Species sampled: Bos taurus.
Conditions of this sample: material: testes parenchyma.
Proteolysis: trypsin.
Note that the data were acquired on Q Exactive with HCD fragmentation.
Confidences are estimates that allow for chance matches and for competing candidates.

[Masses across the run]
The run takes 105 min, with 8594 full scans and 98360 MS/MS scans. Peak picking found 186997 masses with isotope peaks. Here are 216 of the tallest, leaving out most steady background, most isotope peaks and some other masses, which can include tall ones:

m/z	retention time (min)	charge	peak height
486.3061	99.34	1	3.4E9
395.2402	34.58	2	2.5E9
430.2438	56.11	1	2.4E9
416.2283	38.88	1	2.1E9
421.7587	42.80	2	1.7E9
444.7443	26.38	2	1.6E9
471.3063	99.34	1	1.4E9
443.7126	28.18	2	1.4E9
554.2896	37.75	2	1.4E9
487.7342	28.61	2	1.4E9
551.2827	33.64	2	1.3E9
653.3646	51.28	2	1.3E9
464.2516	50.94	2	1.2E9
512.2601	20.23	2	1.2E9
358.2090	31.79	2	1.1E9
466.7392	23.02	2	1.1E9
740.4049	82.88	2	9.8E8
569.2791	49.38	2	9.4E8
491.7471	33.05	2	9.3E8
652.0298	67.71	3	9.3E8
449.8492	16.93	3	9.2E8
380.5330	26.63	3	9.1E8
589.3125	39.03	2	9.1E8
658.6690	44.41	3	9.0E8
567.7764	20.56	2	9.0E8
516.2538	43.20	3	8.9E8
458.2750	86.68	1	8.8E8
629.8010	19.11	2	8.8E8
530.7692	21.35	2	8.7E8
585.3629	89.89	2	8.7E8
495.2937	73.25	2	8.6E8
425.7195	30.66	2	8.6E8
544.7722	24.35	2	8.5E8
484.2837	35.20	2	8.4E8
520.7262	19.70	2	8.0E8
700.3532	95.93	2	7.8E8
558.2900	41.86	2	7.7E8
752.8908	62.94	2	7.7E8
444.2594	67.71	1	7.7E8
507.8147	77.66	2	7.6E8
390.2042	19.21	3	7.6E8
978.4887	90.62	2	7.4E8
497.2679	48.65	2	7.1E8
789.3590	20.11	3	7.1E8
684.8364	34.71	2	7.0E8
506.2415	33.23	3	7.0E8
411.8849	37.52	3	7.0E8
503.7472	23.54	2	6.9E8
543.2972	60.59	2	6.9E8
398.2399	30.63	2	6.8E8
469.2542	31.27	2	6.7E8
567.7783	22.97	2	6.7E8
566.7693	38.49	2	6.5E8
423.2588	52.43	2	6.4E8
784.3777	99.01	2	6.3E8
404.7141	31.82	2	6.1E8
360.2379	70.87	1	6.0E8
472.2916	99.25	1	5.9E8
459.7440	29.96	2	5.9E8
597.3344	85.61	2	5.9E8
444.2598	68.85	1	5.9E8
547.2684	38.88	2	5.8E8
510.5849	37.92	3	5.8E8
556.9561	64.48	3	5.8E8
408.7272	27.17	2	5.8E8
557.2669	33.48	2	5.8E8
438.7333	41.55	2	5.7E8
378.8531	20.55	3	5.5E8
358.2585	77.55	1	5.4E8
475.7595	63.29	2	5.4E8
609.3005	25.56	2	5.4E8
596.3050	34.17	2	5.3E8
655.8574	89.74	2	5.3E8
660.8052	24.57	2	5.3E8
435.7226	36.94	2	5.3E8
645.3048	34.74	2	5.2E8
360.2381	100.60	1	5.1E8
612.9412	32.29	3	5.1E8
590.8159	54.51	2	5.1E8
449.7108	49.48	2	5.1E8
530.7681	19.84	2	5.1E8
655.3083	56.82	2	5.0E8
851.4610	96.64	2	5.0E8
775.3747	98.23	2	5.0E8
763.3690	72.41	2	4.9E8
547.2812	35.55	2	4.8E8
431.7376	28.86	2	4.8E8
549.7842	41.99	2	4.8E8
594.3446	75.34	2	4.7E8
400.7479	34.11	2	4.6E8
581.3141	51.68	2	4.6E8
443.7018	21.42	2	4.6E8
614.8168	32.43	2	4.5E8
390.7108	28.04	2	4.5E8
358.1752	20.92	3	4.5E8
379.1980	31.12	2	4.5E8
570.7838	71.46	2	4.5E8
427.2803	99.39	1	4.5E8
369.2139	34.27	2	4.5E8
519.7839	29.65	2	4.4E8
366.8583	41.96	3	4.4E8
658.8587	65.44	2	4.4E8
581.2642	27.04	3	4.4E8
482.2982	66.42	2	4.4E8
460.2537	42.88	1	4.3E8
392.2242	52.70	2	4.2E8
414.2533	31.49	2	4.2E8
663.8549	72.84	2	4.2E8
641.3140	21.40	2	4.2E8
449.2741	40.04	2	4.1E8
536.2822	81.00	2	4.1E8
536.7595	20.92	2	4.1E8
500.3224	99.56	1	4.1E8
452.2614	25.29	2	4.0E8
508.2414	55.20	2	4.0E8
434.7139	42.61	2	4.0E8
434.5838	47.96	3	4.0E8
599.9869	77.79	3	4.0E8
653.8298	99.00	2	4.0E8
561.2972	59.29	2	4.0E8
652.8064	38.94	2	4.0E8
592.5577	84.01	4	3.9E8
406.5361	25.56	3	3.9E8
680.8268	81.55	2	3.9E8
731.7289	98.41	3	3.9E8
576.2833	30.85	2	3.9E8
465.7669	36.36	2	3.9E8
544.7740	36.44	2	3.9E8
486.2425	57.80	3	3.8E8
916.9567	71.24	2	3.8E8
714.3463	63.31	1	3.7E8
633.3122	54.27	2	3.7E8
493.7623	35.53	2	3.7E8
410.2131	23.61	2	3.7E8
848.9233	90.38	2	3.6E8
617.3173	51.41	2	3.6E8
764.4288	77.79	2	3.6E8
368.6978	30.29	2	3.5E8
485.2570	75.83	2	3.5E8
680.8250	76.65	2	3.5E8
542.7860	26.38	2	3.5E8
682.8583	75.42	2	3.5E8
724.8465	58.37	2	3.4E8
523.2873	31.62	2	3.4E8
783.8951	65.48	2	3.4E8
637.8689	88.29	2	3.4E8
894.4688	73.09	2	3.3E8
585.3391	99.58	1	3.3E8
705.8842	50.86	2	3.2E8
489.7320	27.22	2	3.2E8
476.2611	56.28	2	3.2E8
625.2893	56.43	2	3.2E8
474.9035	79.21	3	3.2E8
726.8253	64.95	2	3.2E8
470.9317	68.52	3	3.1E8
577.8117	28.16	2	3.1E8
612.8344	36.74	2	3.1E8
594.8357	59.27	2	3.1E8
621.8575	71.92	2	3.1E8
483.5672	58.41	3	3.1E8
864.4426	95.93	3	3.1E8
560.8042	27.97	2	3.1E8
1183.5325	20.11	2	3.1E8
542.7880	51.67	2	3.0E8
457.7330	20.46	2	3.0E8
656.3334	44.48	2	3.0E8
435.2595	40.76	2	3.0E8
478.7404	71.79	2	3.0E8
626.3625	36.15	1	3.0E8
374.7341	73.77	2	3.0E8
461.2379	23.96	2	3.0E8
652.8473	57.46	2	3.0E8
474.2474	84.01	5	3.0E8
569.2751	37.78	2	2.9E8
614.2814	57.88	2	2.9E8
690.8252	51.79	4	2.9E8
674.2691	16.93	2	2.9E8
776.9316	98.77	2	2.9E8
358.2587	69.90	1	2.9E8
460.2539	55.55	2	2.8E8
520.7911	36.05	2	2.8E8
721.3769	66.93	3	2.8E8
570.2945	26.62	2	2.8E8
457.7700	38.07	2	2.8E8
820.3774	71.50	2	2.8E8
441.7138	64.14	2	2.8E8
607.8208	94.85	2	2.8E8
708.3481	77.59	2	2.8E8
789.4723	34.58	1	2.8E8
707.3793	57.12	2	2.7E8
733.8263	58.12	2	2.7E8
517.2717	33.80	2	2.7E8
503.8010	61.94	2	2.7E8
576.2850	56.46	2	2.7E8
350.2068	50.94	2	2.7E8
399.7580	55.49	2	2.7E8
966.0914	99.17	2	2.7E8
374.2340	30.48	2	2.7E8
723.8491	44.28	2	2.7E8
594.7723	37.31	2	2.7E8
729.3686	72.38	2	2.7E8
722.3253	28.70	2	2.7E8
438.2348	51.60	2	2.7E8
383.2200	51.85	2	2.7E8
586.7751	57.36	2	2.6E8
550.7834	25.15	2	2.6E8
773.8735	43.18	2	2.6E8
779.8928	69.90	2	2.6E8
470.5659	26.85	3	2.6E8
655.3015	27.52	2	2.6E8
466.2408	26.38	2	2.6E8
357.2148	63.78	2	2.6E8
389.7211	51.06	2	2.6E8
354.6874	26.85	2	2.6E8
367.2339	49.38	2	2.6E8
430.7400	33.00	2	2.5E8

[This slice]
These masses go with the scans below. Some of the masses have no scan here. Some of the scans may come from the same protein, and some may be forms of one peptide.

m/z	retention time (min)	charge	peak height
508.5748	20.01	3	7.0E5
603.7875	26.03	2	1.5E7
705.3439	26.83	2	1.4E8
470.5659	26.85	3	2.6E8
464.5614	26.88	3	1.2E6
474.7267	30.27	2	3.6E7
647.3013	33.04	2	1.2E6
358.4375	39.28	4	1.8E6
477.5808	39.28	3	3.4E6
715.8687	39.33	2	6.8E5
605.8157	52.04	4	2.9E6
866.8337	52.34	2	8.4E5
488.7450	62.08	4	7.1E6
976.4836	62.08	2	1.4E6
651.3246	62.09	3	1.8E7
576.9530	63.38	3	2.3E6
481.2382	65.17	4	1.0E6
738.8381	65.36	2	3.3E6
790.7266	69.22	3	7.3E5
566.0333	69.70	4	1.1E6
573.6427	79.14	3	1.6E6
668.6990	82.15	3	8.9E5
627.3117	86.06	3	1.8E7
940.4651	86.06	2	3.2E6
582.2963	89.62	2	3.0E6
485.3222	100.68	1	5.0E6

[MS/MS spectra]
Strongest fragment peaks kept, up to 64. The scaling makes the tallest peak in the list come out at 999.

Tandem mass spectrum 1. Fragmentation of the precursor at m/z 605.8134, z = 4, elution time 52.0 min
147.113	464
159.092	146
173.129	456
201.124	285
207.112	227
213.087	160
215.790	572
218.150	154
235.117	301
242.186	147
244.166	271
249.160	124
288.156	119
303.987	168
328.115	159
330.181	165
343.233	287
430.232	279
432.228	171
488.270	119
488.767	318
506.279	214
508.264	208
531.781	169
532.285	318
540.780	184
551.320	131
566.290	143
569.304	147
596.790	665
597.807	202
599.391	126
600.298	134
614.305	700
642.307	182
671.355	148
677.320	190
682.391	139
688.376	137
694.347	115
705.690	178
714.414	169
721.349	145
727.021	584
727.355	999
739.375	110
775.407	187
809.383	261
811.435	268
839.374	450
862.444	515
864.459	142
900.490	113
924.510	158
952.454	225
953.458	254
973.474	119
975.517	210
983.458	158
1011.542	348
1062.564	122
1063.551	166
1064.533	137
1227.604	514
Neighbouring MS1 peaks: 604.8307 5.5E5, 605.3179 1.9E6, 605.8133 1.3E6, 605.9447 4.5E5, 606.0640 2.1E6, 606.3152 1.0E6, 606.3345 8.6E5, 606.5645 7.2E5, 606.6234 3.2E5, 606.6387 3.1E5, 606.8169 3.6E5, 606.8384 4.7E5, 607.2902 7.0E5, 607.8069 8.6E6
Best candidate: IKPHLM[Oxidation]SQELPDDWDKQPVK
Confidence: 90%
Other possibilities: nothing close
Protein: Protein disulfide-isomerase (P4HB, P05307)
Interpreted peaks:
147.113	464	y1
159.092	146	imm W
173.129	456	unassigned
201.124	285	unassigned
207.112	227	unassigned
213.087	160	unassigned
215.790	572	unassigned
218.150	154	unassigned
235.117	301	unassigned
242.186	147	b2
244.166	271	unassigned
249.160	124	unassigned
288.156	119	unassigned
303.987	168	unassigned
328.115	159	int. PDD
330.181	165	unassigned
343.233	287	y3
430.232	279	unassigned
432.228	171	unassigned
488.270	119	unassigned
488.767	318	unassigned
506.279	214	unassigned
508.264	208	y8(2+)
531.781	169	unassigned
532.285	318	unassigned
540.780	184	b9(2+)
551.320	131	unassigned
566.290	143	unassigned
569.304	147	unassigned
596.790	665	unassigned
597.807	202	unassigned
599.391	126	y5
600.298	134	unassigned
614.305	700	y10(2+)
642.307	182	unassigned
671.355	148	unassigned
677.320	190	unassigned
682.391	139	unassigned
688.376	137	unassigned
694.347	115	unassigned
705.690	178	unassigned
714.414	169	y6
721.349	145	unassigned
727.021	584	y18(3+)
727.355	999	y18(3+) iso1
739.375	110	unassigned
775.407	187	unassigned
809.383	261	unassigned
811.435	268	unassigned
839.374	450	unassigned
862.444	515	unassigned
864.459	142	unassigned
900.490	113	y7
924.510	158	unassigned
952.454	225	unassigned
953.458	254	unassigned
973.474	119	unassigned
975.517	210	unassigned
983.458	158	unassigned
1011.542	348	unassigned
1062.564	122	unassigned
1063.551	166	unassigned
1064.533	137	unassigned
1227.604	514	y10
Likely co-fragmented peptide: FSISSHYQLK, 2+, precursor 605.32. Ions: y4 551.32, y5 688.38, y6 775.41, y7 862.44, y9 1062.56

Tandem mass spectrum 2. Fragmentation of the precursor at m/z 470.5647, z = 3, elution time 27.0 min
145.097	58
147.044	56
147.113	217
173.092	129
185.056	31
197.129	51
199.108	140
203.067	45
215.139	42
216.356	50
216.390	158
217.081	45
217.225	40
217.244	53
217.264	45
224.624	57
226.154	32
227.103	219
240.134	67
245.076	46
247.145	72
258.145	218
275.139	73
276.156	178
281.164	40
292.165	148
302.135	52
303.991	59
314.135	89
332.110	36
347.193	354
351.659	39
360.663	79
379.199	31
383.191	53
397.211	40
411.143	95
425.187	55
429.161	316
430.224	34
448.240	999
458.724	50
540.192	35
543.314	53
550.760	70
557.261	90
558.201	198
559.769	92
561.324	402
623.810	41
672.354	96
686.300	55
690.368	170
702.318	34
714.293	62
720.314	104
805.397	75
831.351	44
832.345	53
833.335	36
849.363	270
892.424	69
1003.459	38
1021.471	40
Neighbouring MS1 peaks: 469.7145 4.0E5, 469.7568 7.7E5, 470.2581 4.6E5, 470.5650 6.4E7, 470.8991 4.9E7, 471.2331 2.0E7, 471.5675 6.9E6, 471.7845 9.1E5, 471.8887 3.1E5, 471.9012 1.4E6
Best candidate: YKPESDELTAEK
Confidence: 99%
Other possibilities: nothing close
Protein: Protein disulfide-isomerase (P4HB, P05307)
Interpreted peaks:
145.097	58	int. TA-CO
147.044	56	unassigned
147.113	217	y1
173.092	129	int. TA
185.056	31	int. SD-H2O
197.129	51	int. LT-H2O
199.108	140	int. PE-CO
203.067	45	int. SD
215.139	42	int. LT
216.356	50	unassigned
216.390	158	unassigned
217.081	45	int. ES
217.225	40	unassigned
217.244	53	unassigned
217.264	45	unassigned
224.624	57	y4(2+)
226.154	32	int. KP
227.103	219	int. PE
240.134	67	unassigned
245.076	46	int. DE
247.145	72	unassigned
258.145	218	y2-H2O
275.139	73	b2-NH3
276.156	178	y2
281.164	40	y5(2+)
292.165	148	b2
302.135	52	int. TAE
303.991	59	unassigned
314.135	89	int. PES
332.110	36	int. ESD
347.193	354	y3
351.659	39	b6-H2O(2+)
360.663	79	b6(2+)
379.199	31	unassigned
383.191	53	unassigned
397.211	40	unassigned
411.143	95	unassigned
425.187	55	b7(2+)
429.161	316	int. PESD
430.224	34	y4-H2O
448.240	999	y4
458.724	50	unassigned
540.192	35	unassigned
543.314	53	y5-H2O
550.760	70	y10-H2O(2+)
557.261	90	unassigned
558.201	198	int. PESDE
559.769	92	y10(2+)
561.324	402	y5
623.810	41	y11(2+)
672.354	96	y6-H2O
686.300	55	unassigned
690.368	170	y6
702.318	34	b6-H2O
714.293	62	unassigned
720.314	104	b6
805.397	75	y7
831.351	44	b7-H2O
832.345	53	b7-NH3
833.335	36	unassigned
849.363	270	b7
892.424	69	y8
1003.459	38	y9-H2O
1021.471	40	y9

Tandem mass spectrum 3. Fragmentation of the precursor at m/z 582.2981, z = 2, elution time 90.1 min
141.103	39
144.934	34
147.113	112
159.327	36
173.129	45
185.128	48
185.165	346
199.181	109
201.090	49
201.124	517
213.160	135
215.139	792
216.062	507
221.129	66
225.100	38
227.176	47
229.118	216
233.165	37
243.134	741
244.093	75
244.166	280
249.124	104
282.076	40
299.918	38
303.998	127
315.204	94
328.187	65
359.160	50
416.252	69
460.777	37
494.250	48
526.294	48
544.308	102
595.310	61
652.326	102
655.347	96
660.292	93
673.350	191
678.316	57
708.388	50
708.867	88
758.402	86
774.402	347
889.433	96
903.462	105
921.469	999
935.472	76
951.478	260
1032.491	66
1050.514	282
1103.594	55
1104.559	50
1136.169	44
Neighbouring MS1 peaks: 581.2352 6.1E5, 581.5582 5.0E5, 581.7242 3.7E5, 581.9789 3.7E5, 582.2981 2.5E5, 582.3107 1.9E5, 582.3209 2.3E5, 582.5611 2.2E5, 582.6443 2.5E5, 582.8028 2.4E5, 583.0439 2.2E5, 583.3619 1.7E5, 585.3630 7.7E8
Best candidate: IEFTEQTAPK
Confidence: 90%
Other possibilities: nothing close
Protein: Protein disulfide-isomerase (P4HB, P05307)
Interpreted peaks:
141.103	39	unassigned
144.934	34	unassigned
147.113	112	y1
159.327	36	unassigned
173.129	45	unassigned
185.128	48	unassigned
185.165	346	unassigned
199.181	109	unassigned
201.090	49	unassigned
201.124	517	unassigned
213.160	135	unassigned
215.139	792	a2
216.062	507	unassigned
221.129	66	int. FT-CO
225.100	38	unassigned
227.176	47	unassigned
229.118	216	unassigned
233.165	37	unassigned
243.134	741	b2
244.093	75	unassigned
244.166	280	y2
249.124	104	int. FT
282.076	40	unassigned
299.918	38	unassigned
303.998	127	unassigned
315.204	94	y3
328.187	65	unassigned
359.160	50	unassigned
416.252	69	y4
460.777	37	unassigned
494.250	48	unassigned
526.294	48	y5-H2O
544.308	102	y5
595.310	61	unassigned
652.326	102	unassigned
655.347	96	y6-H2O
660.292	93	unassigned
673.350	191	y6
678.316	57	unassigned
708.388	50	unassigned
708.867	88	unassigned
758.402	86	unassigned
774.402	347	y7
889.433	96	unassigned
903.462	105	y8-H2O
921.469	999	y8
935.472	76	unassigned
951.478	260	unassigned
1032.491	66	y9-H2O
1050.514	282	y9
1103.594	55	unassigned
1104.559	50	unassigned
1136.169	44	unassigned

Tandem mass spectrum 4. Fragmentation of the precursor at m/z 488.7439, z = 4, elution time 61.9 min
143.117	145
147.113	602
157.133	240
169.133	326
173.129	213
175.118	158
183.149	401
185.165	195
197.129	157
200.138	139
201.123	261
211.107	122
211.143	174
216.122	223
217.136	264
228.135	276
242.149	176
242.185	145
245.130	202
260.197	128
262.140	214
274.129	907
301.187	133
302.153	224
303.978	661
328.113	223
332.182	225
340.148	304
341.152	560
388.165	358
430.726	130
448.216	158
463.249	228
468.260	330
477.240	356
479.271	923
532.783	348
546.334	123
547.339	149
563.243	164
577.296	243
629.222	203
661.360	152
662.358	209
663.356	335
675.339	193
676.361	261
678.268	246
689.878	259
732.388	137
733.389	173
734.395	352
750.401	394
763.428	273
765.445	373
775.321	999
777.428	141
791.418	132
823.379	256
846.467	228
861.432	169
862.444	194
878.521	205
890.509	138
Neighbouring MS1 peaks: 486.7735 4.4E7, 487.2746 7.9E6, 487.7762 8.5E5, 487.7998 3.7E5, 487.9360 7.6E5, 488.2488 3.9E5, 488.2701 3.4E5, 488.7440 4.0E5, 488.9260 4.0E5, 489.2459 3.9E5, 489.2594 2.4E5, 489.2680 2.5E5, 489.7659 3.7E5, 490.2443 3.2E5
Best candidate: IKPHLMSQELPDDWDK
Confidence: 99%
Other possibilities: nothing close
Protein: Protein disulfide-isomerase (P4HB, P05307)
Interpreted peaks:
143.117	145	unassigned
147.113	602	y1
157.133	240	unassigned
169.133	326	unassigned
173.129	213	unassigned
175.118	158	unassigned
183.149	401	unassigned
185.165	195	unassigned
197.129	157	b5(3+)
200.138	139	unassigned
201.123	261	unassigned
211.107	122	unassigned
211.143	174	unassigned
216.122	223	unassigned
217.136	264	unassigned
228.135	276	unassigned
242.149	176	unassigned
242.185	145	b2
245.130	202	unassigned
260.197	128	unassigned
262.140	214	y2
274.129	907	unassigned
301.187	133	unassigned
302.153	224	unassigned
303.978	661	unassigned
328.113	223	int. PDD
332.182	225	unassigned
340.148	304	unassigned
341.152	560	unassigned
388.165	358	y6(2+)
430.726	130	unassigned
448.216	158	y3
463.249	228	unassigned
468.260	330	b8(2+)
477.240	356	unassigned
479.271	923	unassigned
532.783	348	b9(2+)
546.334	123	unassigned
547.339	149	unassigned
563.243	164	y4
577.296	243	unassigned
629.222	203	unassigned
661.360	152	unassigned
662.358	209	unassigned
663.356	335	unassigned
675.339	193	unassigned
676.361	261	unassigned
678.268	246	y5
689.878	259	unassigned
732.388	137	unassigned
733.389	173	unassigned
734.395	352	unassigned
750.401	394	unassigned
763.428	273	unassigned
765.445	373	unassigned
775.321	999	y6
777.428	141	unassigned
791.418	132	unassigned
823.379	256	unassigned
846.467	228	unassigned
861.432	169	unassigned
862.444	194	unassigned
878.521	205	unassigned
890.509	138	unassigned

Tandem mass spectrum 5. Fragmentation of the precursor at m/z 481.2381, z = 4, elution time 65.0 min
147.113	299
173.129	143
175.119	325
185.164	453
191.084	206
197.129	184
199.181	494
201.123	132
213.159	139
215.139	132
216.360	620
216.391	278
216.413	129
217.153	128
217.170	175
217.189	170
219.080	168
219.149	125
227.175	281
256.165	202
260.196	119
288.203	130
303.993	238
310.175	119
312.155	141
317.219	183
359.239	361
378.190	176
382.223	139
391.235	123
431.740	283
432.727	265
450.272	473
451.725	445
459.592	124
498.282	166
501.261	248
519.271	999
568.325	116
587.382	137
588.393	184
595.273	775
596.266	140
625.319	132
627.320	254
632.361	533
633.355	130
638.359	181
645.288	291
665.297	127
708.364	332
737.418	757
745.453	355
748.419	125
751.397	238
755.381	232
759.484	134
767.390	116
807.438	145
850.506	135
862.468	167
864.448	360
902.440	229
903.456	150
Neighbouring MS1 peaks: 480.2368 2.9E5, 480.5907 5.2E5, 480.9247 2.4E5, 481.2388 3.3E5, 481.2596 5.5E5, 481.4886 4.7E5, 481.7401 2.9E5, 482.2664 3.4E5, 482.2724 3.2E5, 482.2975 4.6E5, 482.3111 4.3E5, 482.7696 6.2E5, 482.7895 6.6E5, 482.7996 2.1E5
Best candidate: WHVDGPASAVFQEHVSR
Confidence: 90%
Other possibilities: nothing close
Protein: Lanosterol synthase (LSS, P84466)
Interpreted peaks:
147.113	299	unassigned
173.129	143	unassigned
175.119	325	y1
185.164	453	unassigned
191.084	206	unassigned
197.129	184	unassigned
199.181	494	unassigned
201.123	132	unassigned
213.159	139	unassigned
215.139	132	unassigned
216.360	620	unassigned
216.391	278	unassigned
216.413	129	unassigned
217.153	128	unassigned
217.170	175	unassigned
217.189	170	unassigned
219.080	168	unassigned
219.149	125	unassigned
227.175	281	unassigned
256.165	202	unassigned
260.196	119	unassigned
288.203	130	unassigned
303.993	238	unassigned
310.175	119	unassigned
312.155	141	unassigned
317.219	183	unassigned
359.239	361	unassigned
378.190	176	y6(2+)
382.223	139	unassigned
391.235	123	unassigned
431.740	283	unassigned
432.727	265	unassigned
450.272	473	unassigned
451.725	445	y7(2+)
459.592	124	unassigned
498.282	166	y4
501.261	248	y8(2+)
519.271	999	unassigned
568.325	116	unassigned
587.382	137	unassigned
588.393	184	unassigned
595.273	775	b5
596.266	140	unassigned
625.319	132	unassigned
627.320	254	y5
632.361	533	unassigned
633.355	130	unassigned
638.359	181	unassigned
645.288	291	unassigned
665.297	127	unassigned
708.364	332	unassigned
737.418	757	unassigned
745.453	355	unassigned
748.419	125	unassigned
751.397	238	unassigned
755.381	232	y6
759.484	134	unassigned
767.390	116	unassigned
807.438	145	unassigned
850.506	135	unassigned
862.468	167	unassigned
864.448	360	unassigned
902.440	229	y7
903.456	150	unassigned

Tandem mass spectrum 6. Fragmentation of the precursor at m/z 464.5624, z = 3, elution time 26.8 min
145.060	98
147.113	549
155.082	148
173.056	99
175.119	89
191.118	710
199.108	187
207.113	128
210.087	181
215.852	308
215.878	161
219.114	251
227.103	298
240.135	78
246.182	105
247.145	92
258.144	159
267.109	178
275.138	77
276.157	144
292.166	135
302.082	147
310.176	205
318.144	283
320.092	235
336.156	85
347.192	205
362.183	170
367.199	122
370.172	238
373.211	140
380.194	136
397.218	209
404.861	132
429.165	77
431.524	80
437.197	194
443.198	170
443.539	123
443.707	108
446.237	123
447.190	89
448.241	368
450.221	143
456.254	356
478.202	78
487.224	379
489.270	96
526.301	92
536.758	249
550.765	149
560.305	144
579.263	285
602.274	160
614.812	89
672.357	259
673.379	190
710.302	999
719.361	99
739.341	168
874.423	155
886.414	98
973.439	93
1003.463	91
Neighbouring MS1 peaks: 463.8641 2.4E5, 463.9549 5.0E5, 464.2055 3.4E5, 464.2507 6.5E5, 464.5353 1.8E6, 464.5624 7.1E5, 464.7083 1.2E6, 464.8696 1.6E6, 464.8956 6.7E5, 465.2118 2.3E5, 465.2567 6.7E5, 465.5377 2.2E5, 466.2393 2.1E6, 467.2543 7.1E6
Best candidate: YKPESDE[Dehydrated]LTAEK
Confidence: 30%
Other possibilities: YKPESD[Dehydrated]ELTAEK (prob. 25%); YKPES[Dehydrated]DELTAEK (prob. 20%); YKPE[Dehydrated]SDELTAEK (prob. 10%)
Positional isomers that this scan does not fully resolve.
Protein: Protein disulfide-isomerase (P4HB, P05307)
Interpreted peaks (best match):
145.060	98	unassigned
147.113	549	y1
155.082	148	unassigned
173.056	99	unassigned
175.119	89	unassigned
191.118	710	unassigned
199.108	187	unassigned
207.113	128	unassigned
210.087	181	unassigned
215.852	308	unassigned
215.878	161	unassigned
219.114	251	unassigned
227.103	298	unassigned
240.135	78	unassigned
246.182	105	unassigned
247.145	92	unassigned
258.144	159	y2-H2O
267.109	178	unassigned
275.138	77	b2-NH3
276.157	144	y2
292.166	135	b2
302.082	147	unassigned
310.176	205	unassigned
318.144	283	unassigned
320.092	235	unassigned
336.156	85	unassigned
347.192	205	y3
362.183	170	unassigned
367.199	122	unassigned
370.172	238	unassigned
373.211	140	unassigned
380.194	136	unassigned
397.218	209	unassigned
404.861	132	unassigned
429.165	77	unassigned
431.524	80	unassigned
437.197	194	unassigned
443.198	170	unassigned
443.539	123	unassigned
443.707	108	unassigned
446.237	123	unassigned
447.190	89	unassigned
448.241	368	y4
450.221	143	unassigned
456.254	356	unassigned
478.202	78	unassigned
487.224	379	unassigned
489.270	96	unassigned
526.301	92	unassigned
536.758	249	unassigned
550.765	149	y10(2+)
560.305	144	unassigned
579.263	285	unassigned
602.274	160	unassigned
614.812	89	y11(2+)
672.357	259	y6
673.379	190	unassigned
710.302	999	unassigned
719.361	99	unassigned
739.341	168	unassigned
874.423	155	y8
886.414	98	unassigned
973.439	93	unassigned
1003.463	91	y9

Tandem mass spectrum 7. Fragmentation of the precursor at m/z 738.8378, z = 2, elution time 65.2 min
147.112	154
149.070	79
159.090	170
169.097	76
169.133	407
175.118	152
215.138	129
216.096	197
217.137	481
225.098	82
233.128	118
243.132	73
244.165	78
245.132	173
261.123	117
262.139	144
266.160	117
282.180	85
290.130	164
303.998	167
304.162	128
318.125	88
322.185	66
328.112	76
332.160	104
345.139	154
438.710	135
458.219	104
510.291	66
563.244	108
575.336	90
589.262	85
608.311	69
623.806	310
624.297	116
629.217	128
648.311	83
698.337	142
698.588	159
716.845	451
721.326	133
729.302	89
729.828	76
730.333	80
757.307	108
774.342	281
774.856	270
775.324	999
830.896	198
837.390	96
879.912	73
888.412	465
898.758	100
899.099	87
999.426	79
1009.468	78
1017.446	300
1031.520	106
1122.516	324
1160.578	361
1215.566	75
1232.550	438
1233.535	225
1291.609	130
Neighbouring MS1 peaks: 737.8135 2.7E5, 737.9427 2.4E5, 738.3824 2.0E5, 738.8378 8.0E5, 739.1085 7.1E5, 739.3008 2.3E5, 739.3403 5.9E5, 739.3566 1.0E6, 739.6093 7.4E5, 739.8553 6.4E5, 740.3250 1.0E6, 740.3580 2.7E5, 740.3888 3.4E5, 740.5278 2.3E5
Compared with scan 4, the neutral mass is about 475.29 Da lighter. The peaks in common include that scan's y1, y2, y4 and y6.
Best candidate: LMSQELPDDWDK
Confidence: 99%
Other possibilities: nothing close
Protein: Protein disulfide-isomerase (P4HB, P05307)
Interpreted peaks:
147.112	154	y1
149.070	79	unassigned
159.090	170	imm W
169.097	76	unassigned
169.133	407	unassigned
175.118	152	unassigned
215.138	129	unassigned
216.096	197	unassigned
217.137	481	a2
225.098	82	unassigned
233.128	118	unassigned
243.132	73	unassigned
244.165	78	unassigned
245.132	173	b2
261.123	117	unassigned
262.139	144	y2
266.160	117	unassigned
282.180	85	unassigned
290.130	164	unassigned
303.998	167	unassigned
304.162	128	unassigned
318.125	88	unassigned
322.185	66	unassigned
328.112	76	int. PDD
332.160	104	b3
345.139	154	int. SQE
438.710	135	unassigned
458.219	104	int. SQEL
510.291	66	unassigned
563.244	108	y4
575.336	90	unassigned
589.262	85	b5
608.311	69	unassigned
623.806	310	unassigned
624.297	116	unassigned
629.217	128	int. PDDWD
648.311	83	unassigned
698.337	142	unassigned
698.588	159	unassigned
716.845	451	unassigned
721.326	133	unassigned
729.302	89	unassigned
729.828	76	precursor-H2O(2+)
730.333	80	precursor-NH3(2+)
757.307	108	y6-H2O
774.342	281	unassigned
774.856	270	unassigned
775.324	999	y6
830.896	198	unassigned
837.390	96	unassigned
879.912	73	unassigned
888.412	465	y7
898.758	100	unassigned
899.099	87	unassigned
999.426	79	y8-H2O
1009.468	78	unassigned
1017.446	300	y8
1031.520	106	unassigned
1122.516	324	unassigned
1160.578	361	unassigned
1215.566	75	unassigned
1232.550	438	y10
1233.535	225	unassigned
1291.609	130	unassigned

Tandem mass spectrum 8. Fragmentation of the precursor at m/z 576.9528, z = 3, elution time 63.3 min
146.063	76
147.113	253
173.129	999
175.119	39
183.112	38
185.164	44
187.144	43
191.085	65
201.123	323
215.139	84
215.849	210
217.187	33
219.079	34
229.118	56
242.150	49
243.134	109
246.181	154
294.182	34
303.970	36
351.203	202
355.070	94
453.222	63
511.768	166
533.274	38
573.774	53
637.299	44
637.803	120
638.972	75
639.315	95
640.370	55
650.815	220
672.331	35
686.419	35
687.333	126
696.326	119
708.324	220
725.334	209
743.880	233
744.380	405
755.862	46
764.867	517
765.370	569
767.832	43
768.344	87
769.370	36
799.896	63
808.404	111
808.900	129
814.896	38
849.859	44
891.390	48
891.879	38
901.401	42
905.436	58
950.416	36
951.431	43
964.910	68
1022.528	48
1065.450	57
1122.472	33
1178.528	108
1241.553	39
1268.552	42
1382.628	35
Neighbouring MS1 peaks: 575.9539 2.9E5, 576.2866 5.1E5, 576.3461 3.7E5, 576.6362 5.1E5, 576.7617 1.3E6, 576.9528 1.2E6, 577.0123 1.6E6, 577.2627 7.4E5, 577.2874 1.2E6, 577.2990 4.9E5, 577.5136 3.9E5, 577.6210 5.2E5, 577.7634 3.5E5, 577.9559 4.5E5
Best candidate: TVIDYN[Deamidated]GERTLDGFK
Confidence: 98%
Other possibilities: nothing close
Protein: Protein disulfide-isomerase (P4HB, P05307)
Interpreted peaks:
146.063	76	unassigned
147.113	253	y1
173.129	999	a2
175.119	39	unassigned
183.112	38	b2-H2O
185.164	44	unassigned
187.144	43	unassigned
191.085	65	unassigned
201.123	323	b2
215.139	84	unassigned
215.849	210	unassigned
217.187	33	unassigned
219.079	34	unassigned
229.118	56	unassigned
242.150	49	unassigned
243.134	109	unassigned
246.181	154	unassigned
294.182	34	y2
303.970	36	unassigned
351.203	202	y3
355.070	94	unassigned
453.222	63	unassigned
511.768	166	y9(2+)
533.274	38	unassigned
573.774	53	unassigned
637.299	44	unassigned
637.803	120	unassigned
638.972	75	unassigned
639.315	95	unassigned
640.370	55	unassigned
650.815	220	y11(2+)
672.331	35	unassigned
686.419	35	unassigned
687.333	126	unassigned
696.326	119	unassigned
708.324	220	y12(2+)
725.334	209	unassigned
743.880	233	unassigned
744.380	405	unassigned
755.862	46	y13-H2O(2+)
764.867	517	y13(2+)
765.370	569	y13(2+) iso1
767.832	43	unassigned
768.344	87	unassigned
769.370	36	unassigned
799.896	63	unassigned
808.404	111	unassigned
808.900	129	unassigned
814.896	38	unassigned
849.859	44	unassigned
891.390	48	unassigned
891.879	38	unassigned
901.401	42	unassigned
905.436	58	unassigned
950.416	36	unassigned
951.431	43	unassigned
964.910	68	unassigned
1022.528	48	y9
1065.450	57	unassigned
1122.472	33	unassigned
1178.528	108	unassigned
1241.553	39	unassigned
1268.552	42	unassigned
1382.628	35	unassigned

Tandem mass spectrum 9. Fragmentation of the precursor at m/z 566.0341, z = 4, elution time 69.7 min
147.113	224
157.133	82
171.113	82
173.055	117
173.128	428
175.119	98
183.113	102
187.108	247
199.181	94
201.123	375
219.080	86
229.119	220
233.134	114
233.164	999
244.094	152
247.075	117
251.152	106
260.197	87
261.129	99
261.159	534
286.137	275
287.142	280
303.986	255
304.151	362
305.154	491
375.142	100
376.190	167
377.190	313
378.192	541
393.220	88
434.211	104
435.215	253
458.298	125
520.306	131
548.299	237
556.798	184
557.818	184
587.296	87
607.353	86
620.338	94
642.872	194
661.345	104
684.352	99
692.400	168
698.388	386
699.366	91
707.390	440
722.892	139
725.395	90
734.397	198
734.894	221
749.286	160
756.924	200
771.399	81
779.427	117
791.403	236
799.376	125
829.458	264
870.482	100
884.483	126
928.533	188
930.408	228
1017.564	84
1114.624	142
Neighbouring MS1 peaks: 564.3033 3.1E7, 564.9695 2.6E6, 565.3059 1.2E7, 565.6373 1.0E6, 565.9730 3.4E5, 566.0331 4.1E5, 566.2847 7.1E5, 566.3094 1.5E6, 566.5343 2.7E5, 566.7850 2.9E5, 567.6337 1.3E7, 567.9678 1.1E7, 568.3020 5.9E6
Best candidate: MDSTANEVEAVK[Carboxymethyl]VHSFPTLK
Confidence: 75%
Other possibilities: nothing close
Protein: Protein disulfide-isomerase (P4HB, P05307), if the peptide is right
Interpreted peaks:
147.113	224	y1
157.133	82	unassigned
171.113	82	unassigned
173.055	117	unassigned
173.128	428	unassigned
175.119	98	unassigned
183.113	102	unassigned
187.108	247	unassigned
199.181	94	unassigned
201.123	375	unassigned
219.080	86	a2
229.119	220	unassigned
233.134	114	unassigned
233.164	999	unassigned
244.094	152	unassigned
247.075	117	b2
251.152	106	unassigned
260.197	87	y2
261.129	99	unassigned
261.159	534	unassigned
286.137	275	unassigned
287.142	280	unassigned
303.986	255	unassigned
304.151	362	unassigned
305.154	491	unassigned
375.142	100	unassigned
376.190	167	unassigned
377.190	313	unassigned
378.192	541	unassigned
393.220	88	unassigned
434.211	104	unassigned
435.215	253	unassigned
458.298	125	y4
520.306	131	unassigned
548.299	237	unassigned
556.798	184	unassigned
557.818	184	y9(2+)
587.296	87	unassigned
607.353	86	y10(2+)
620.338	94	unassigned
642.872	194	y11(2+)
661.345	104	unassigned
684.352	99	unassigned
692.400	168	y6
698.388	386	y12-H2O(2+)
699.366	91	unassigned
707.390	440	y12(2+)
722.892	139	unassigned
725.395	90	unassigned
734.397	198	unassigned
734.894	221	unassigned
749.286	160	b7
756.924	200	y13(2+)
771.399	81	unassigned
779.427	117	unassigned
791.403	236	unassigned
799.376	125	unassigned
829.458	264	y7
870.482	100	unassigned
884.483	126	unassigned
928.533	188	y8
930.408	228	unassigned
1017.564	84	unassigned
1114.624	142	y9

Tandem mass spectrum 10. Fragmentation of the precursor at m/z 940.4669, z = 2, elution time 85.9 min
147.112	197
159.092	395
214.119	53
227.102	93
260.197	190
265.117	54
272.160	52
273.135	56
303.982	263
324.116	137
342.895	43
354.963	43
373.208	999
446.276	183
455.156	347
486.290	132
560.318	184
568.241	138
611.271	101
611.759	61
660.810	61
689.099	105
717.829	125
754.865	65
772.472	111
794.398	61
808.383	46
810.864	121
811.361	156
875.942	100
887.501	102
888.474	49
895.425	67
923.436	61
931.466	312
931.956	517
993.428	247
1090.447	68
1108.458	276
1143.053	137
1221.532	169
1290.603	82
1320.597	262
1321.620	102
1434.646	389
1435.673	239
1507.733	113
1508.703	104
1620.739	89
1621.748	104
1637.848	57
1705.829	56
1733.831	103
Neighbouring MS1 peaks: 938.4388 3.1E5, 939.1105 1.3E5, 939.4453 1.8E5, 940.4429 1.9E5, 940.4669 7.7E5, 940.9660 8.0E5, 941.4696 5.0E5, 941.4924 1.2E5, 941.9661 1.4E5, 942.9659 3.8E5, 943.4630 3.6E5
Best candidate: EYTAGREADDIVNWLK
Confidence: 99%
Other possibilities: nothing close
Protein: Protein disulfide-isomerase (P4HB, P05307)
Interpreted peaks:
147.112	197	y1
159.092	395	imm W
214.119	53	int. VN
227.102	93	unassigned
260.197	190	y2
265.117	54	a2
272.160	52	unassigned
273.135	56	unassigned
303.982	263	unassigned
324.116	137	unassigned
342.895	43	unassigned
354.963	43	unassigned
373.208	999	unassigned
446.276	183	y3
455.156	347	unassigned
486.290	132	unassigned
560.318	184	y4
568.241	138	unassigned
611.271	101	b11(2+)
611.759	61	unassigned
660.810	61	b12(2+)
689.099	105	unassigned
717.829	125	b13(2+)
754.865	65	unassigned
772.472	111	y6
794.398	61	y14(2+)
808.383	46	unassigned
810.864	121	b14(2+)
811.361	156	b14(2+) iso1
875.942	100	y15(2+)
887.501	102	y7
888.474	49	unassigned
895.425	67	unassigned
923.436	61	unassigned
931.466	312	precursor-H2O(2+)
931.956	517	precursor-NH3(2+)
993.428	247	b9
1090.447	68	b10-H2O
1108.458	276	b10
1143.053	137	unassigned
1221.532	169	b11
1290.603	82	unassigned
1320.597	262	b12
1321.620	102	unassigned
1434.646	389	b13
1435.673	239	unassigned
1507.733	113	unassigned
1508.703	104	unassigned
1620.739	89	b14
1621.748	104	b14 iso1
1637.848	57	unassigned
1705.829	56	unassigned
1733.831	103	b15

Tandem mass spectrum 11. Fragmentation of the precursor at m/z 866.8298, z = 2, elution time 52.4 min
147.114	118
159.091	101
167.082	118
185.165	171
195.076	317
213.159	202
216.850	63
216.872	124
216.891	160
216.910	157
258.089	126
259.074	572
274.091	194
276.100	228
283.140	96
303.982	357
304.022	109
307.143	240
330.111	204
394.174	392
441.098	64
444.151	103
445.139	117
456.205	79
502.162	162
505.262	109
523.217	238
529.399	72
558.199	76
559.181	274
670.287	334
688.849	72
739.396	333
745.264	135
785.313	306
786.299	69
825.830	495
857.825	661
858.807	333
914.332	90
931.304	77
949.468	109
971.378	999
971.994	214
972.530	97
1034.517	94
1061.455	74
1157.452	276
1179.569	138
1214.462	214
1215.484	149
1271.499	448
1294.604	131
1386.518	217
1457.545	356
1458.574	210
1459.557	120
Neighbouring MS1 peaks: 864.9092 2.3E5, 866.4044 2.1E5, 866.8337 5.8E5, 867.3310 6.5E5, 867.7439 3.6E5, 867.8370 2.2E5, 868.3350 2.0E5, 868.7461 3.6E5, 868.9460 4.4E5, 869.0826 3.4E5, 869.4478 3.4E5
Best candidate: QM[Oxidation]ADGGWGEDFESC[Carbamidomethyl]K
Confidence: 99%
Other possibilities: nothing close
Protein: Lanosterol synthase (LSS, P84466)
Interpreted peaks:
147.114	118	y1
159.091	101	imm W
167.082	118	unassigned
185.165	171	unassigned
195.076	317	unassigned
213.159	202	unassigned
216.850	63	unassigned
216.872	124	unassigned
216.891	160	unassigned
216.910	157	unassigned
258.089	126	b2-H2O
259.074	572	b2-NH3
274.091	194	unassigned
276.100	228	b2
283.140	96	b3-CH4SO
303.982	357	unassigned
304.022	109	unassigned
307.143	240	y2
330.111	204	b3-NH3
394.174	392	y3
441.098	64	unassigned
444.151	103	b4-H2O
445.139	117	b4-NH3
456.205	79	unassigned
502.162	162	b5-NH3
505.262	109	unassigned
523.217	238	y4
529.399	72	unassigned
558.199	76	b6-H2O
559.181	274	b6-NH3
670.287	334	y5
688.849	72	unassigned
739.396	333	unassigned
745.264	135	b7-NH3
785.313	306	y6
786.299	69	unassigned
825.830	495	unassigned
857.825	661	precursor-H2O(2+)
858.807	333	unassigned
914.332	90	unassigned
931.304	77	unassigned
949.468	109	unassigned
971.378	999	y8
971.994	214	unassigned
972.530	97	unassigned
1034.517	94	unassigned
1061.455	74	unassigned
1157.452	276	y9
1179.569	138	unassigned
1214.462	214	y10
1215.484	149	unassigned
1271.499	448	y11
1294.604	131	unassigned
1386.518	217	y12
1457.545	356	y13
1458.574	210	unassigned
1459.557	120	unassigned

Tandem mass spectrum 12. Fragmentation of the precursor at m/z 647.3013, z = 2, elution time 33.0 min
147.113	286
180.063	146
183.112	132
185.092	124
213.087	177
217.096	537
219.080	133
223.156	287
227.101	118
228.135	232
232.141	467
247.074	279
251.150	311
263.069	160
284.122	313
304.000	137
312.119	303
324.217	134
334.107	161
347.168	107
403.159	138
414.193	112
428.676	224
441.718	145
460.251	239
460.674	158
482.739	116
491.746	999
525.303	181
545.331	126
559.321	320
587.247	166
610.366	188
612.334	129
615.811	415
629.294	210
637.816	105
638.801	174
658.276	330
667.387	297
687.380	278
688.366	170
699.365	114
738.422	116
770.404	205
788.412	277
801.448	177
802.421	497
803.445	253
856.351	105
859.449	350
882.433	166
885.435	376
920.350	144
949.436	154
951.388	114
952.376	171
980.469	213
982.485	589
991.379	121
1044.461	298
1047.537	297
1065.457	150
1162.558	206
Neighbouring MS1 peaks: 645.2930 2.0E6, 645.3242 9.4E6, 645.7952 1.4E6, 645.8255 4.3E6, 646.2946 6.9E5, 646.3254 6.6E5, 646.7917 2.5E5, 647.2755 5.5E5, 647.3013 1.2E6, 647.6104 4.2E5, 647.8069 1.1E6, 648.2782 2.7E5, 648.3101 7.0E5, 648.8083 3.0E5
Best candidate: MDSTANEVEAVK
Confidence: 99%
Other possibilities: nothing close
Protein: Protein disulfide-isomerase (P4HB, P05307)
Interpreted peaks:
147.113	286	y1
180.063	146	unassigned
183.112	132	unassigned
185.092	124	unassigned
213.087	177	unassigned
217.096	537	unassigned
219.080	133	a2
223.156	287	unassigned
227.101	118	unassigned
228.135	232	unassigned
232.141	467	unassigned
247.074	279	b2
251.150	311	unassigned
263.069	160	unassigned
284.122	313	unassigned
304.000	137	unassigned
312.119	303	unassigned
324.217	134	unassigned
334.107	161	b3
347.168	107	unassigned
403.159	138	unassigned
414.193	112	unassigned
428.676	224	unassigned
441.718	145	unassigned
460.251	239	unassigned
460.674	158	unassigned
482.739	116	unassigned
491.746	999	unassigned
525.303	181	unassigned
545.331	126	y5
559.321	320	unassigned
587.247	166	unassigned
610.366	188	unassigned
612.334	129	unassigned
615.811	415	unassigned
629.294	210	unassigned
637.816	105	unassigned
638.801	174	unassigned
658.276	330	unassigned
667.387	297	unassigned
687.380	278	unassigned
688.366	170	unassigned
699.365	114	unassigned
738.422	116	unassigned
770.404	205	y7-H2O
788.412	277	y7
801.448	177	unassigned
802.421	497	unassigned
803.445	253	unassigned
856.351	105	unassigned
859.449	350	y8
882.433	166	unassigned
885.435	376	unassigned
920.350	144	unassigned
949.436	154	unassigned
951.388	114	unassigned
952.376	171	unassigned
980.469	213	unassigned
982.485	589	unassigned
991.379	121	unassigned
1044.461	298	unassigned
1047.537	297	y10
1065.457	150	unassigned
1162.558	206	y11

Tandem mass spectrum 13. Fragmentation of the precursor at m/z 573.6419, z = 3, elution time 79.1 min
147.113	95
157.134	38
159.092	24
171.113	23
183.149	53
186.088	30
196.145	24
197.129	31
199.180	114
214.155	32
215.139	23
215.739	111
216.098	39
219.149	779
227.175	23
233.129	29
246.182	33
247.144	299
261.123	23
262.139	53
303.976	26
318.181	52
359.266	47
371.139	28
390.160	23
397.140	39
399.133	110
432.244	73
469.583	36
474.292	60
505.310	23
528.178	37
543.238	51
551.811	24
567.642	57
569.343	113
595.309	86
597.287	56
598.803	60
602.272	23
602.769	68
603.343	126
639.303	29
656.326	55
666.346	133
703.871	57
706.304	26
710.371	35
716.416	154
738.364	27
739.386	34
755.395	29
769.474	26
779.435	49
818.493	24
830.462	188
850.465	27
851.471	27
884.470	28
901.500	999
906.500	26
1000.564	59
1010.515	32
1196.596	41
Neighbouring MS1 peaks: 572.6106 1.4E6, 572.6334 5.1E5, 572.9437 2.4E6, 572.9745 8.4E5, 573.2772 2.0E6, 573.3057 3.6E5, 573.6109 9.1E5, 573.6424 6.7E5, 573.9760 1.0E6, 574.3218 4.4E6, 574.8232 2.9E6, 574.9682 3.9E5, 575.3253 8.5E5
Best candidate: QLAPIWDK[Carbamidomethyl]LGETYK
Confidence: 40%
Other possibilities: nothing close
Protein: Protein disulfide-isomerase (P4HB, P05307), if the peptide is right
Interpreted peaks:
147.113	95	y1
157.134	38	unassigned
159.092	24	imm W
171.113	23	unassigned
183.149	53	unassigned
186.088	30	unassigned
196.145	24	unassigned
197.129	31	unassigned
199.180	114	unassigned
214.155	32	a2
215.139	23	unassigned
215.739	111	unassigned
216.098	39	unassigned
219.149	779	unassigned
227.175	23	unassigned
233.129	29	unassigned
246.182	33	unassigned
247.144	299	unassigned
261.123	23	unassigned
262.139	53	unassigned
303.976	26	unassigned
318.181	52	unassigned
359.266	47	unassigned
371.139	28	unassigned
390.160	23	unassigned
397.140	39	unassigned
399.133	110	unassigned
432.244	73	unassigned
469.583	36	y11(3+)
474.292	60	unassigned
505.310	23	b5-H2O
528.178	37	unassigned
543.238	51	unassigned
551.811	24	unassigned
567.642	57	precursor-H2O(3+)
569.343	113	unassigned
595.309	86	unassigned
597.287	56	y5
598.803	60	y9(2+)
602.272	23	unassigned
602.769	68	unassigned
603.343	126	unassigned
639.303	29	unassigned
656.326	55	unassigned
666.346	133	unassigned
703.871	57	y11(2+)
706.304	26	unassigned
710.371	35	y6
716.416	154	unassigned
738.364	27	unassigned
739.386	34	y12(2+)
755.395	29	unassigned
769.474	26	unassigned
779.435	49	unassigned
818.493	24	unassigned
830.462	188	unassigned
850.465	27	unassigned
851.471	27	unassigned
884.470	28	unassigned
901.500	999	unassigned
906.500	26	unassigned
1000.564	59	unassigned
1010.515	32	y8
1196.596	41	y9

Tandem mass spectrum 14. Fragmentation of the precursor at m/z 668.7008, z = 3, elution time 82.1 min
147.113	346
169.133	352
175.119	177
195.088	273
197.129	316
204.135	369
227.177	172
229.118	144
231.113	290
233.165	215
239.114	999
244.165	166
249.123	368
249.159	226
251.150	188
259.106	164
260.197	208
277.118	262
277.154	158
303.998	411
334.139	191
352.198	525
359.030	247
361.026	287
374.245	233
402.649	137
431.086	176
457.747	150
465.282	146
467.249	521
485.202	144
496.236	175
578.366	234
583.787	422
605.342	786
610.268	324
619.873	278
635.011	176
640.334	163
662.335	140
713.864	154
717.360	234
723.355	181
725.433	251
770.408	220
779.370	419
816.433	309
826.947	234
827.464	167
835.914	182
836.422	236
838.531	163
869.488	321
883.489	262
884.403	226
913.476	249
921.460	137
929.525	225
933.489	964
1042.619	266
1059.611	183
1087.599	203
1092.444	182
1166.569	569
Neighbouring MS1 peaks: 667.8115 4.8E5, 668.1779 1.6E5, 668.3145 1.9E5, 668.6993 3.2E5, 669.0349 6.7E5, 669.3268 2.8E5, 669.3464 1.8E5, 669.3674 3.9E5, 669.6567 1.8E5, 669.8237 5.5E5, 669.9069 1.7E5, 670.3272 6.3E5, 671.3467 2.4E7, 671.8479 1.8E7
Best candidate: THILLFLPK[Carbamidomethyl]SVSDYEGK
Confidence: 75%
Other possibilities: nothing close
Protein: Protein disulfide-isomerase (P4HB, P05307), if the peptide is right
Interpreted peaks:
147.113	346	y1
169.133	352	unassigned
175.119	177	unassigned
195.088	273	unassigned
197.129	316	unassigned
204.135	369	y2
227.177	172	unassigned
229.118	144	unassigned
231.113	290	unassigned
233.165	215	unassigned
239.114	999	b2
244.165	166	unassigned
249.123	368	unassigned
249.159	226	unassigned
251.150	188	unassigned
259.106	164	unassigned
260.197	208	unassigned
277.118	262	unassigned
277.154	158	unassigned
303.998	411	unassigned
334.139	191	unassigned
352.198	525	b3
359.030	247	unassigned
361.026	287	unassigned
374.245	233	int. LLF
402.649	137	unassigned
431.086	176	unassigned
457.747	150	unassigned
465.282	146	b4
467.249	521	unassigned
485.202	144	unassigned
496.236	175	y4
578.366	234	b5
583.787	422	y10(2+)
605.342	786	unassigned
610.268	324	unassigned
619.873	278	unassigned
635.011	176	unassigned
640.334	163	y11(2+)
662.335	140	unassigned
713.864	154	y12(2+)
717.360	234	unassigned
723.355	181	unassigned
725.433	251	b6
770.408	220	y13(2+)
779.370	419	unassigned
816.433	309	unassigned
826.947	234	y14(2+)
827.464	167	unassigned
835.914	182	unassigned
836.422	236	unassigned
838.531	163	unassigned
869.488	321	unassigned
883.489	262	y15(2+)
884.403	226	y8
913.476	249	unassigned
921.460	137	unassigned
929.525	225	unassigned
933.489	964	unassigned
1042.619	266	unassigned
1059.611	183	unassigned
1087.599	203	unassigned
1092.444	182	unassigned
1166.569	569	y10

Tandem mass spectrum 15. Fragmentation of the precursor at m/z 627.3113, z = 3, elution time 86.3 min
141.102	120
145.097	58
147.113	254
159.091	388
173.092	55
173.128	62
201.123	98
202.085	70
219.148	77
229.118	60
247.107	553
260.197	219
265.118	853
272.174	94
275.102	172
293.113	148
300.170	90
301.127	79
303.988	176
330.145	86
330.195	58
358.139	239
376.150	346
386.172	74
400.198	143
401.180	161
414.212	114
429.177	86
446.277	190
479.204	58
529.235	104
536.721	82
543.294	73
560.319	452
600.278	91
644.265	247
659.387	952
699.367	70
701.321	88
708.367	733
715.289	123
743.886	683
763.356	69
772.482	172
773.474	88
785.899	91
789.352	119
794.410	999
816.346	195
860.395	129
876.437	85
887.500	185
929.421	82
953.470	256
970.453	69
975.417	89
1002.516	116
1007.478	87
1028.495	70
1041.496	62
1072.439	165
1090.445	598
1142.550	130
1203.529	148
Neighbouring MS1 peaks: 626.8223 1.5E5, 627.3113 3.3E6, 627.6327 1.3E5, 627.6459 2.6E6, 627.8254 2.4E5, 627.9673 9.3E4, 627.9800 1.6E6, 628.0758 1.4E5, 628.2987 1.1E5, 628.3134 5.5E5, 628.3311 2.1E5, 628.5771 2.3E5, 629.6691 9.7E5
Same neutral mass as scan 10, at another charge and at about the same time. Shared peaks include that scan's y1, y2, y3, y4, y7 and y14(2+).
Best candidate: EYTAGREADDIVNWLK
Confidence: 99%
Other possibilities: nothing close
Protein: Protein disulfide-isomerase (P4HB, P05307)
Interpreted peaks:
141.102	120	unassigned
145.097	58	int. TA-CO
147.113	254	y1
159.091	388	imm W
173.092	55	int. TA
173.128	62	unassigned
201.123	98	int. DI-CO
202.085	70	unassigned
219.148	77	unassigned
229.118	60	int. DI
247.107	553	unassigned
260.197	219	y2
265.118	853	a2
272.174	94	int. WL-CO
275.102	172	b2-H2O
293.113	148	b2
300.170	90	int. WL
301.127	79	int. NW
303.988	176	unassigned
330.145	86	unassigned
330.195	58	y5(2+)
358.139	239	unassigned
376.150	346	b3-H2O
386.172	74	unassigned
400.198	143	int. VNW
401.180	161	unassigned
414.212	114	int. NWL
429.177	86	unassigned
446.277	190	y3
479.204	58	unassigned
529.235	104	unassigned
536.721	82	unassigned
543.294	73	y4-NH3
560.319	452	y4
600.278	91	unassigned
644.265	247	unassigned
659.387	952	y5
699.367	70	y12-H2O(2+)
701.321	88	unassigned
708.367	733	y12(2+)
715.289	123	unassigned
743.886	683	y13(2+)
763.356	69	unassigned
772.482	172	unassigned
773.474	88	unassigned
785.899	91	y14-NH3(2+)
789.352	119	b7-H2O
794.410	999	y14(2+)
816.346	195	unassigned
860.395	129	b8-H2O
876.437	85	unassigned
887.500	185	y7
929.421	82	unassigned
953.470	256	unassigned
970.453	69	unassigned
975.417	89	b9-H2O
1002.516	116	y8
1007.478	87	unassigned
1028.495	70	unassigned
1041.496	62	unassigned
1072.439	165	unassigned
1090.445	598	b10-H2O
1142.550	130	unassigned
1203.529	148	b11-H2O

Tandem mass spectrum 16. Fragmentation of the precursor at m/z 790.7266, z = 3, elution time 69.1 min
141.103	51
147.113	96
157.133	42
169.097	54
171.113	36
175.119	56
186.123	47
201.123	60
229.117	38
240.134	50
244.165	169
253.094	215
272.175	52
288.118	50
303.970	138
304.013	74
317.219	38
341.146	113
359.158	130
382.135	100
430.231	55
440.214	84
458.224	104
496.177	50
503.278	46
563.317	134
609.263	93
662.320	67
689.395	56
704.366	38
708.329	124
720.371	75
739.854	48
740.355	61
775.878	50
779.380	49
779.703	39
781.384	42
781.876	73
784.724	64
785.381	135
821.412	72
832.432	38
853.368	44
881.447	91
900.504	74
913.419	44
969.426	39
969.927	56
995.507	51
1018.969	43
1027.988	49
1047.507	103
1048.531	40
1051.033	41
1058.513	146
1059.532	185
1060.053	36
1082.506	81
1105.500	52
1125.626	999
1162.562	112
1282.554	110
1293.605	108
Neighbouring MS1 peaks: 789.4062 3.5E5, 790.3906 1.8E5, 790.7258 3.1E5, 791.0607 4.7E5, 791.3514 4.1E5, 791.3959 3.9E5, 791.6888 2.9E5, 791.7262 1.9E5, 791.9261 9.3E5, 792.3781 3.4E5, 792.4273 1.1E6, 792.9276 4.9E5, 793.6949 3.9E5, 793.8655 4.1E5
Best candidate: DHENIVIAK[Carbamidomethyl]MDSTANEVEAVK
Confidence: 75%
Other possibilities: nothing close
Protein: Protein disulfide-isomerase (P4HB, P05307), if the peptide is right
Interpreted peaks:
141.103	51	unassigned
147.113	96	y1
157.133	42	unassigned
169.097	54	unassigned
171.113	36	unassigned
175.119	56	unassigned
186.123	47	unassigned
201.123	60	unassigned
229.117	38	unassigned
240.134	50	unassigned
244.165	169	unassigned
253.094	215	b2
272.175	52	unassigned
288.118	50	unassigned
303.970	138	unassigned
304.013	74	unassigned
317.219	38	y3
341.146	113	unassigned
359.158	130	unassigned
382.135	100	b3
430.231	55	y8(2+)
440.214	84	unassigned
458.224	104	unassigned
496.177	50	b4
503.278	46	unassigned
563.317	134	unassigned
609.263	93	b5
662.320	67	b11(2+)
689.395	56	unassigned
704.366	38	unassigned
708.329	124	b6
720.371	75	unassigned
739.854	48	y13(2+)
740.355	61	y13(2+) iso1
775.878	50	unassigned
779.380	49	unassigned
779.703	39	unassigned
781.384	42	unassigned
781.876	73	unassigned
784.724	64	precursor-H2O(3+)
785.381	135	unassigned
821.412	72	b7
832.432	38	unassigned
853.368	44	unassigned
881.447	91	y16(2+)
900.504	74	unassigned
913.419	44	b16(2+)
969.426	39	unassigned
969.927	56	unassigned
995.507	51	unassigned
1018.969	43	b18-NH3(2+)
1027.988	49	unassigned
1047.507	103	unassigned
1048.531	40	unassigned
1051.033	41	y19-NH3(2+)
1058.513	146	unassigned
1059.532	185	y19(2+)
1060.053	36	unassigned
1082.506	81	unassigned
1105.500	52	unassigned
1125.626	999	unassigned
1162.562	112	y11
1282.554	110	unassigned
1293.605	108	y12

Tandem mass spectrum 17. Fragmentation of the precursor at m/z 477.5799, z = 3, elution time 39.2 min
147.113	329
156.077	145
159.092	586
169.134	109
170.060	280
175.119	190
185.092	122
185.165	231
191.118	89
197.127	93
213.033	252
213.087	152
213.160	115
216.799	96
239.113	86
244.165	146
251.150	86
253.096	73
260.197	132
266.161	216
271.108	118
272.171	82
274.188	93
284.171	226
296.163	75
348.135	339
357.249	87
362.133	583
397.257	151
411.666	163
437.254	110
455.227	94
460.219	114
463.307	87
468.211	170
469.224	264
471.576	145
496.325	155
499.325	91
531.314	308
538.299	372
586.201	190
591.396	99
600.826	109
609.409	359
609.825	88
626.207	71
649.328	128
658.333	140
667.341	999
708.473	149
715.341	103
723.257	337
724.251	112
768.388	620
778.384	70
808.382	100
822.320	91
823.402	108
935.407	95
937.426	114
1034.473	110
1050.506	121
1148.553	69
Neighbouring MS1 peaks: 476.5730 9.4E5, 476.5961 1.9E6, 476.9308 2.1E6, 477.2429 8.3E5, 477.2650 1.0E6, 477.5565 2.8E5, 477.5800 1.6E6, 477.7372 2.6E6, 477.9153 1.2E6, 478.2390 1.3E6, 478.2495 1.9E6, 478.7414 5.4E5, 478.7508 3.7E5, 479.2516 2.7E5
Best candidate: PDEEDHVLVLHK
Confidence: 99%
Other possibilities: nothing close
Protein: Protein disulfide-isomerase (P4HB, P05307)
Interpreted peaks:
147.113	329	y1
156.077	145	unassigned
159.092	586	unassigned
169.134	109	unassigned
170.060	280	unassigned
175.119	190	unassigned
185.092	122	a2
185.165	231	int. VL-CO
191.118	89	unassigned
197.127	93	unassigned
213.033	252	unassigned
213.087	152	b2
213.160	115	int. VL
216.799	96	unassigned
239.113	86	unassigned
244.165	146	unassigned
251.150	86	int. LH
253.096	73	unassigned
260.197	132	unassigned
266.161	216	y2-H2O
271.108	118	unassigned
272.171	82	unassigned
274.188	93	unassigned
284.171	226	y2
296.163	75	unassigned
348.135	339	unassigned
357.249	87	unassigned
362.133	583	b6(2+)
397.257	151	y3
411.666	163	b7(2+)
437.254	110	unassigned
455.227	94	unassigned
460.219	114	unassigned
463.307	87	unassigned
468.211	170	b8(2+)
469.224	264	unassigned
471.576	145	precursor-H2O(3+)
496.325	155	y4
499.325	91	unassigned
531.314	308	unassigned
538.299	372	unassigned
586.201	190	b5
591.396	99	unassigned
600.826	109	y10-H2O(2+)
609.409	359	y5
609.825	88	y10(2+)
626.207	71	unassigned
649.328	128	unassigned
658.333	140	y11-H2O(2+)
667.341	999	y11(2+)
708.473	149	y6
715.341	103	unassigned
723.257	337	b6
724.251	112	unassigned
768.388	620	unassigned
778.384	70	unassigned
808.382	100	unassigned
822.320	91	b7
823.402	108	unassigned
935.407	95	b8
937.426	114	unassigned
1034.473	110	b9
1050.506	121	unassigned
1148.553	69	unassigned

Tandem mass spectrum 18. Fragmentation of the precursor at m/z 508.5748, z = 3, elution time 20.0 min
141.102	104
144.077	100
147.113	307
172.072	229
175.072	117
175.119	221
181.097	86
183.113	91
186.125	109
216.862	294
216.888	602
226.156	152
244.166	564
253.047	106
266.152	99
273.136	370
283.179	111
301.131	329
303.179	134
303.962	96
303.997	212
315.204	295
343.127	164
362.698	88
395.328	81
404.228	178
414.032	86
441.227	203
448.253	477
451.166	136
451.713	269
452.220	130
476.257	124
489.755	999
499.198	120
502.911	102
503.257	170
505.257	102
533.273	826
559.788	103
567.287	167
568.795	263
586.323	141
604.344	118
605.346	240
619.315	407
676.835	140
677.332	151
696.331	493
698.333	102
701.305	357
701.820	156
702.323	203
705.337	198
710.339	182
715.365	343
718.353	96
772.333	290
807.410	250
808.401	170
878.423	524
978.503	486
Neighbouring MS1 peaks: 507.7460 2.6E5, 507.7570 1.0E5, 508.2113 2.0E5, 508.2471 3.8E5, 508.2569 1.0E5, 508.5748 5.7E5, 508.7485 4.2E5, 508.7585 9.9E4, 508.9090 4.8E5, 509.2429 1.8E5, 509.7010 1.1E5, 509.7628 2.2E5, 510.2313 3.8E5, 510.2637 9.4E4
Best candidate: NGDTASPK[Carbamidomethyl]EYTAGR
Confidence: 75%
Other possibilities: nothing close
Protein: Protein disulfide-isomerase (P4HB, P05307), if the peptide is right
Interpreted peaks:
141.102	104	unassigned
144.077	100	a2
147.113	307	unassigned
172.072	229	b2
175.072	117	unassigned
175.119	221	y1
181.097	86	unassigned
183.113	91	unassigned
186.125	109	unassigned
216.862	294	unassigned
216.888	602	unassigned
226.156	152	unassigned
244.166	564	unassigned
253.047	106	unassigned
266.152	99	unassigned
273.136	370	unassigned
283.179	111	unassigned
301.131	329	unassigned
303.179	134	y3
303.962	96	unassigned
303.997	212	unassigned
315.204	295	unassigned
343.127	164	unassigned
362.698	88	unassigned
395.328	81	unassigned
404.228	178	y4
414.032	86	unassigned
441.227	203	y7(2+)
448.253	477	unassigned
451.166	136	unassigned
451.713	269	unassigned
452.220	130	unassigned
476.257	124	unassigned
489.755	999	y8(2+)
499.198	120	unassigned
502.911	102	unassigned
503.257	170	unassigned
505.257	102	unassigned
533.273	826	y9(2+)
559.788	103	y10-H2O(2+)
567.287	167	y5
568.795	263	y10(2+)
586.323	141	unassigned
604.344	118	unassigned
605.346	240	unassigned
619.315	407	y11(2+)
676.835	140	y12(2+)
677.332	151	y12(2+) iso1
696.331	493	y6
698.333	102	unassigned
701.305	357	unassigned
701.820	156	unassigned
702.323	203	unassigned
705.337	198	y13(2+)
710.339	182	unassigned
715.365	343	unassigned
718.353	96	unassigned
772.333	290	unassigned
807.410	250	unassigned
808.401	170	unassigned
878.423	524	unassigned
978.503	486	y8

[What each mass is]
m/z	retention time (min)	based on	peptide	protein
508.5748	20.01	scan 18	NGDTASPK[Carbamidomethyl]EYTAGR (uncertain)	P4HB, if the peptide is right
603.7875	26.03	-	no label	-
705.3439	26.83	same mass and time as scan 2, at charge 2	YKPESDELTAEK	P4HB
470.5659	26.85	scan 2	YKPESDELTAEK	P4HB
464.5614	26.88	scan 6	YKPESDE[Dehydrated]LTAEK (site uncertain)	P4HB
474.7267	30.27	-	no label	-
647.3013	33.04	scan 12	MDSTANEVEAVK	P4HB
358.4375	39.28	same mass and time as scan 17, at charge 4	PDEEDHVLVLHK	P4HB
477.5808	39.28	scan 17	PDEEDHVLVLHK	P4HB
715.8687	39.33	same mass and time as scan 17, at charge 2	PDEEDHVLVLHK	P4HB
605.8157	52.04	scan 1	IKPHLM[Oxidation]SQELPDDWDKQPVK	P4HB
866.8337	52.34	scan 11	QM[Oxidation]ADGGWGEDFESC[Carbamidomethyl]K	LSS
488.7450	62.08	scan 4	IKPHLMSQELPDDWDK	P4HB
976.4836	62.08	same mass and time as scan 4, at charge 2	IKPHLMSQELPDDWDK	P4HB
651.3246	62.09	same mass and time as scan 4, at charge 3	IKPHLMSQELPDDWDK	P4HB
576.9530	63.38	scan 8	TVIDYN[Deamidated]GERTLDGFK	P4HB
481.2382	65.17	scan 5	WHVDGPASAVFQEHVSR	LSS
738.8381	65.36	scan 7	LMSQELPDDWDK	P4HB
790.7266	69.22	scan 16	DHENIVIAK[Carbamidomethyl]MDSTANEVEAVK (uncertain)	P4HB, if the peptide is right
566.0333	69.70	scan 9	MDSTANEVEAVK[Carboxymethyl]VHSFPTLK (uncertain)	P4HB, if the peptide is right
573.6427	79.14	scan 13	QLAPIWDK[Carbamidomethyl]LGETYK (only a guess)	P4HB, if the peptide is right
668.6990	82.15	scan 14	THILLFLPK[Carbamidomethyl]SVSDYEGK (uncertain)	P4HB, if the peptide is right
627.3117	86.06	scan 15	EYTAGREADDIVNWLK	P4HB
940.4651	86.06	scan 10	EYTAGREADDIVNWLK	P4HB
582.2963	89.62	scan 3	IEFTEQTAPK	P4HB
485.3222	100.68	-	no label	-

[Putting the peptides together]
- Scans 1, 2, 3, 4, 6, 7, 8, 10, 12, 15 and 17: 9 peptides of Protein disulfide-isomerase (P4HB, P05307). These scans cover residues 22-33, 117-132, 240-249, 329-340, 353-372, 427-438 and 455-469 of its 510 residues. Scans 9, 13, 14, 16 and 18 may belong here too.
- Scans 5 and 11: 2 peptides of Lanosterol synthase (LSS, P84466). These scans cover residues 348-364 and 623-637 of its 732 residues.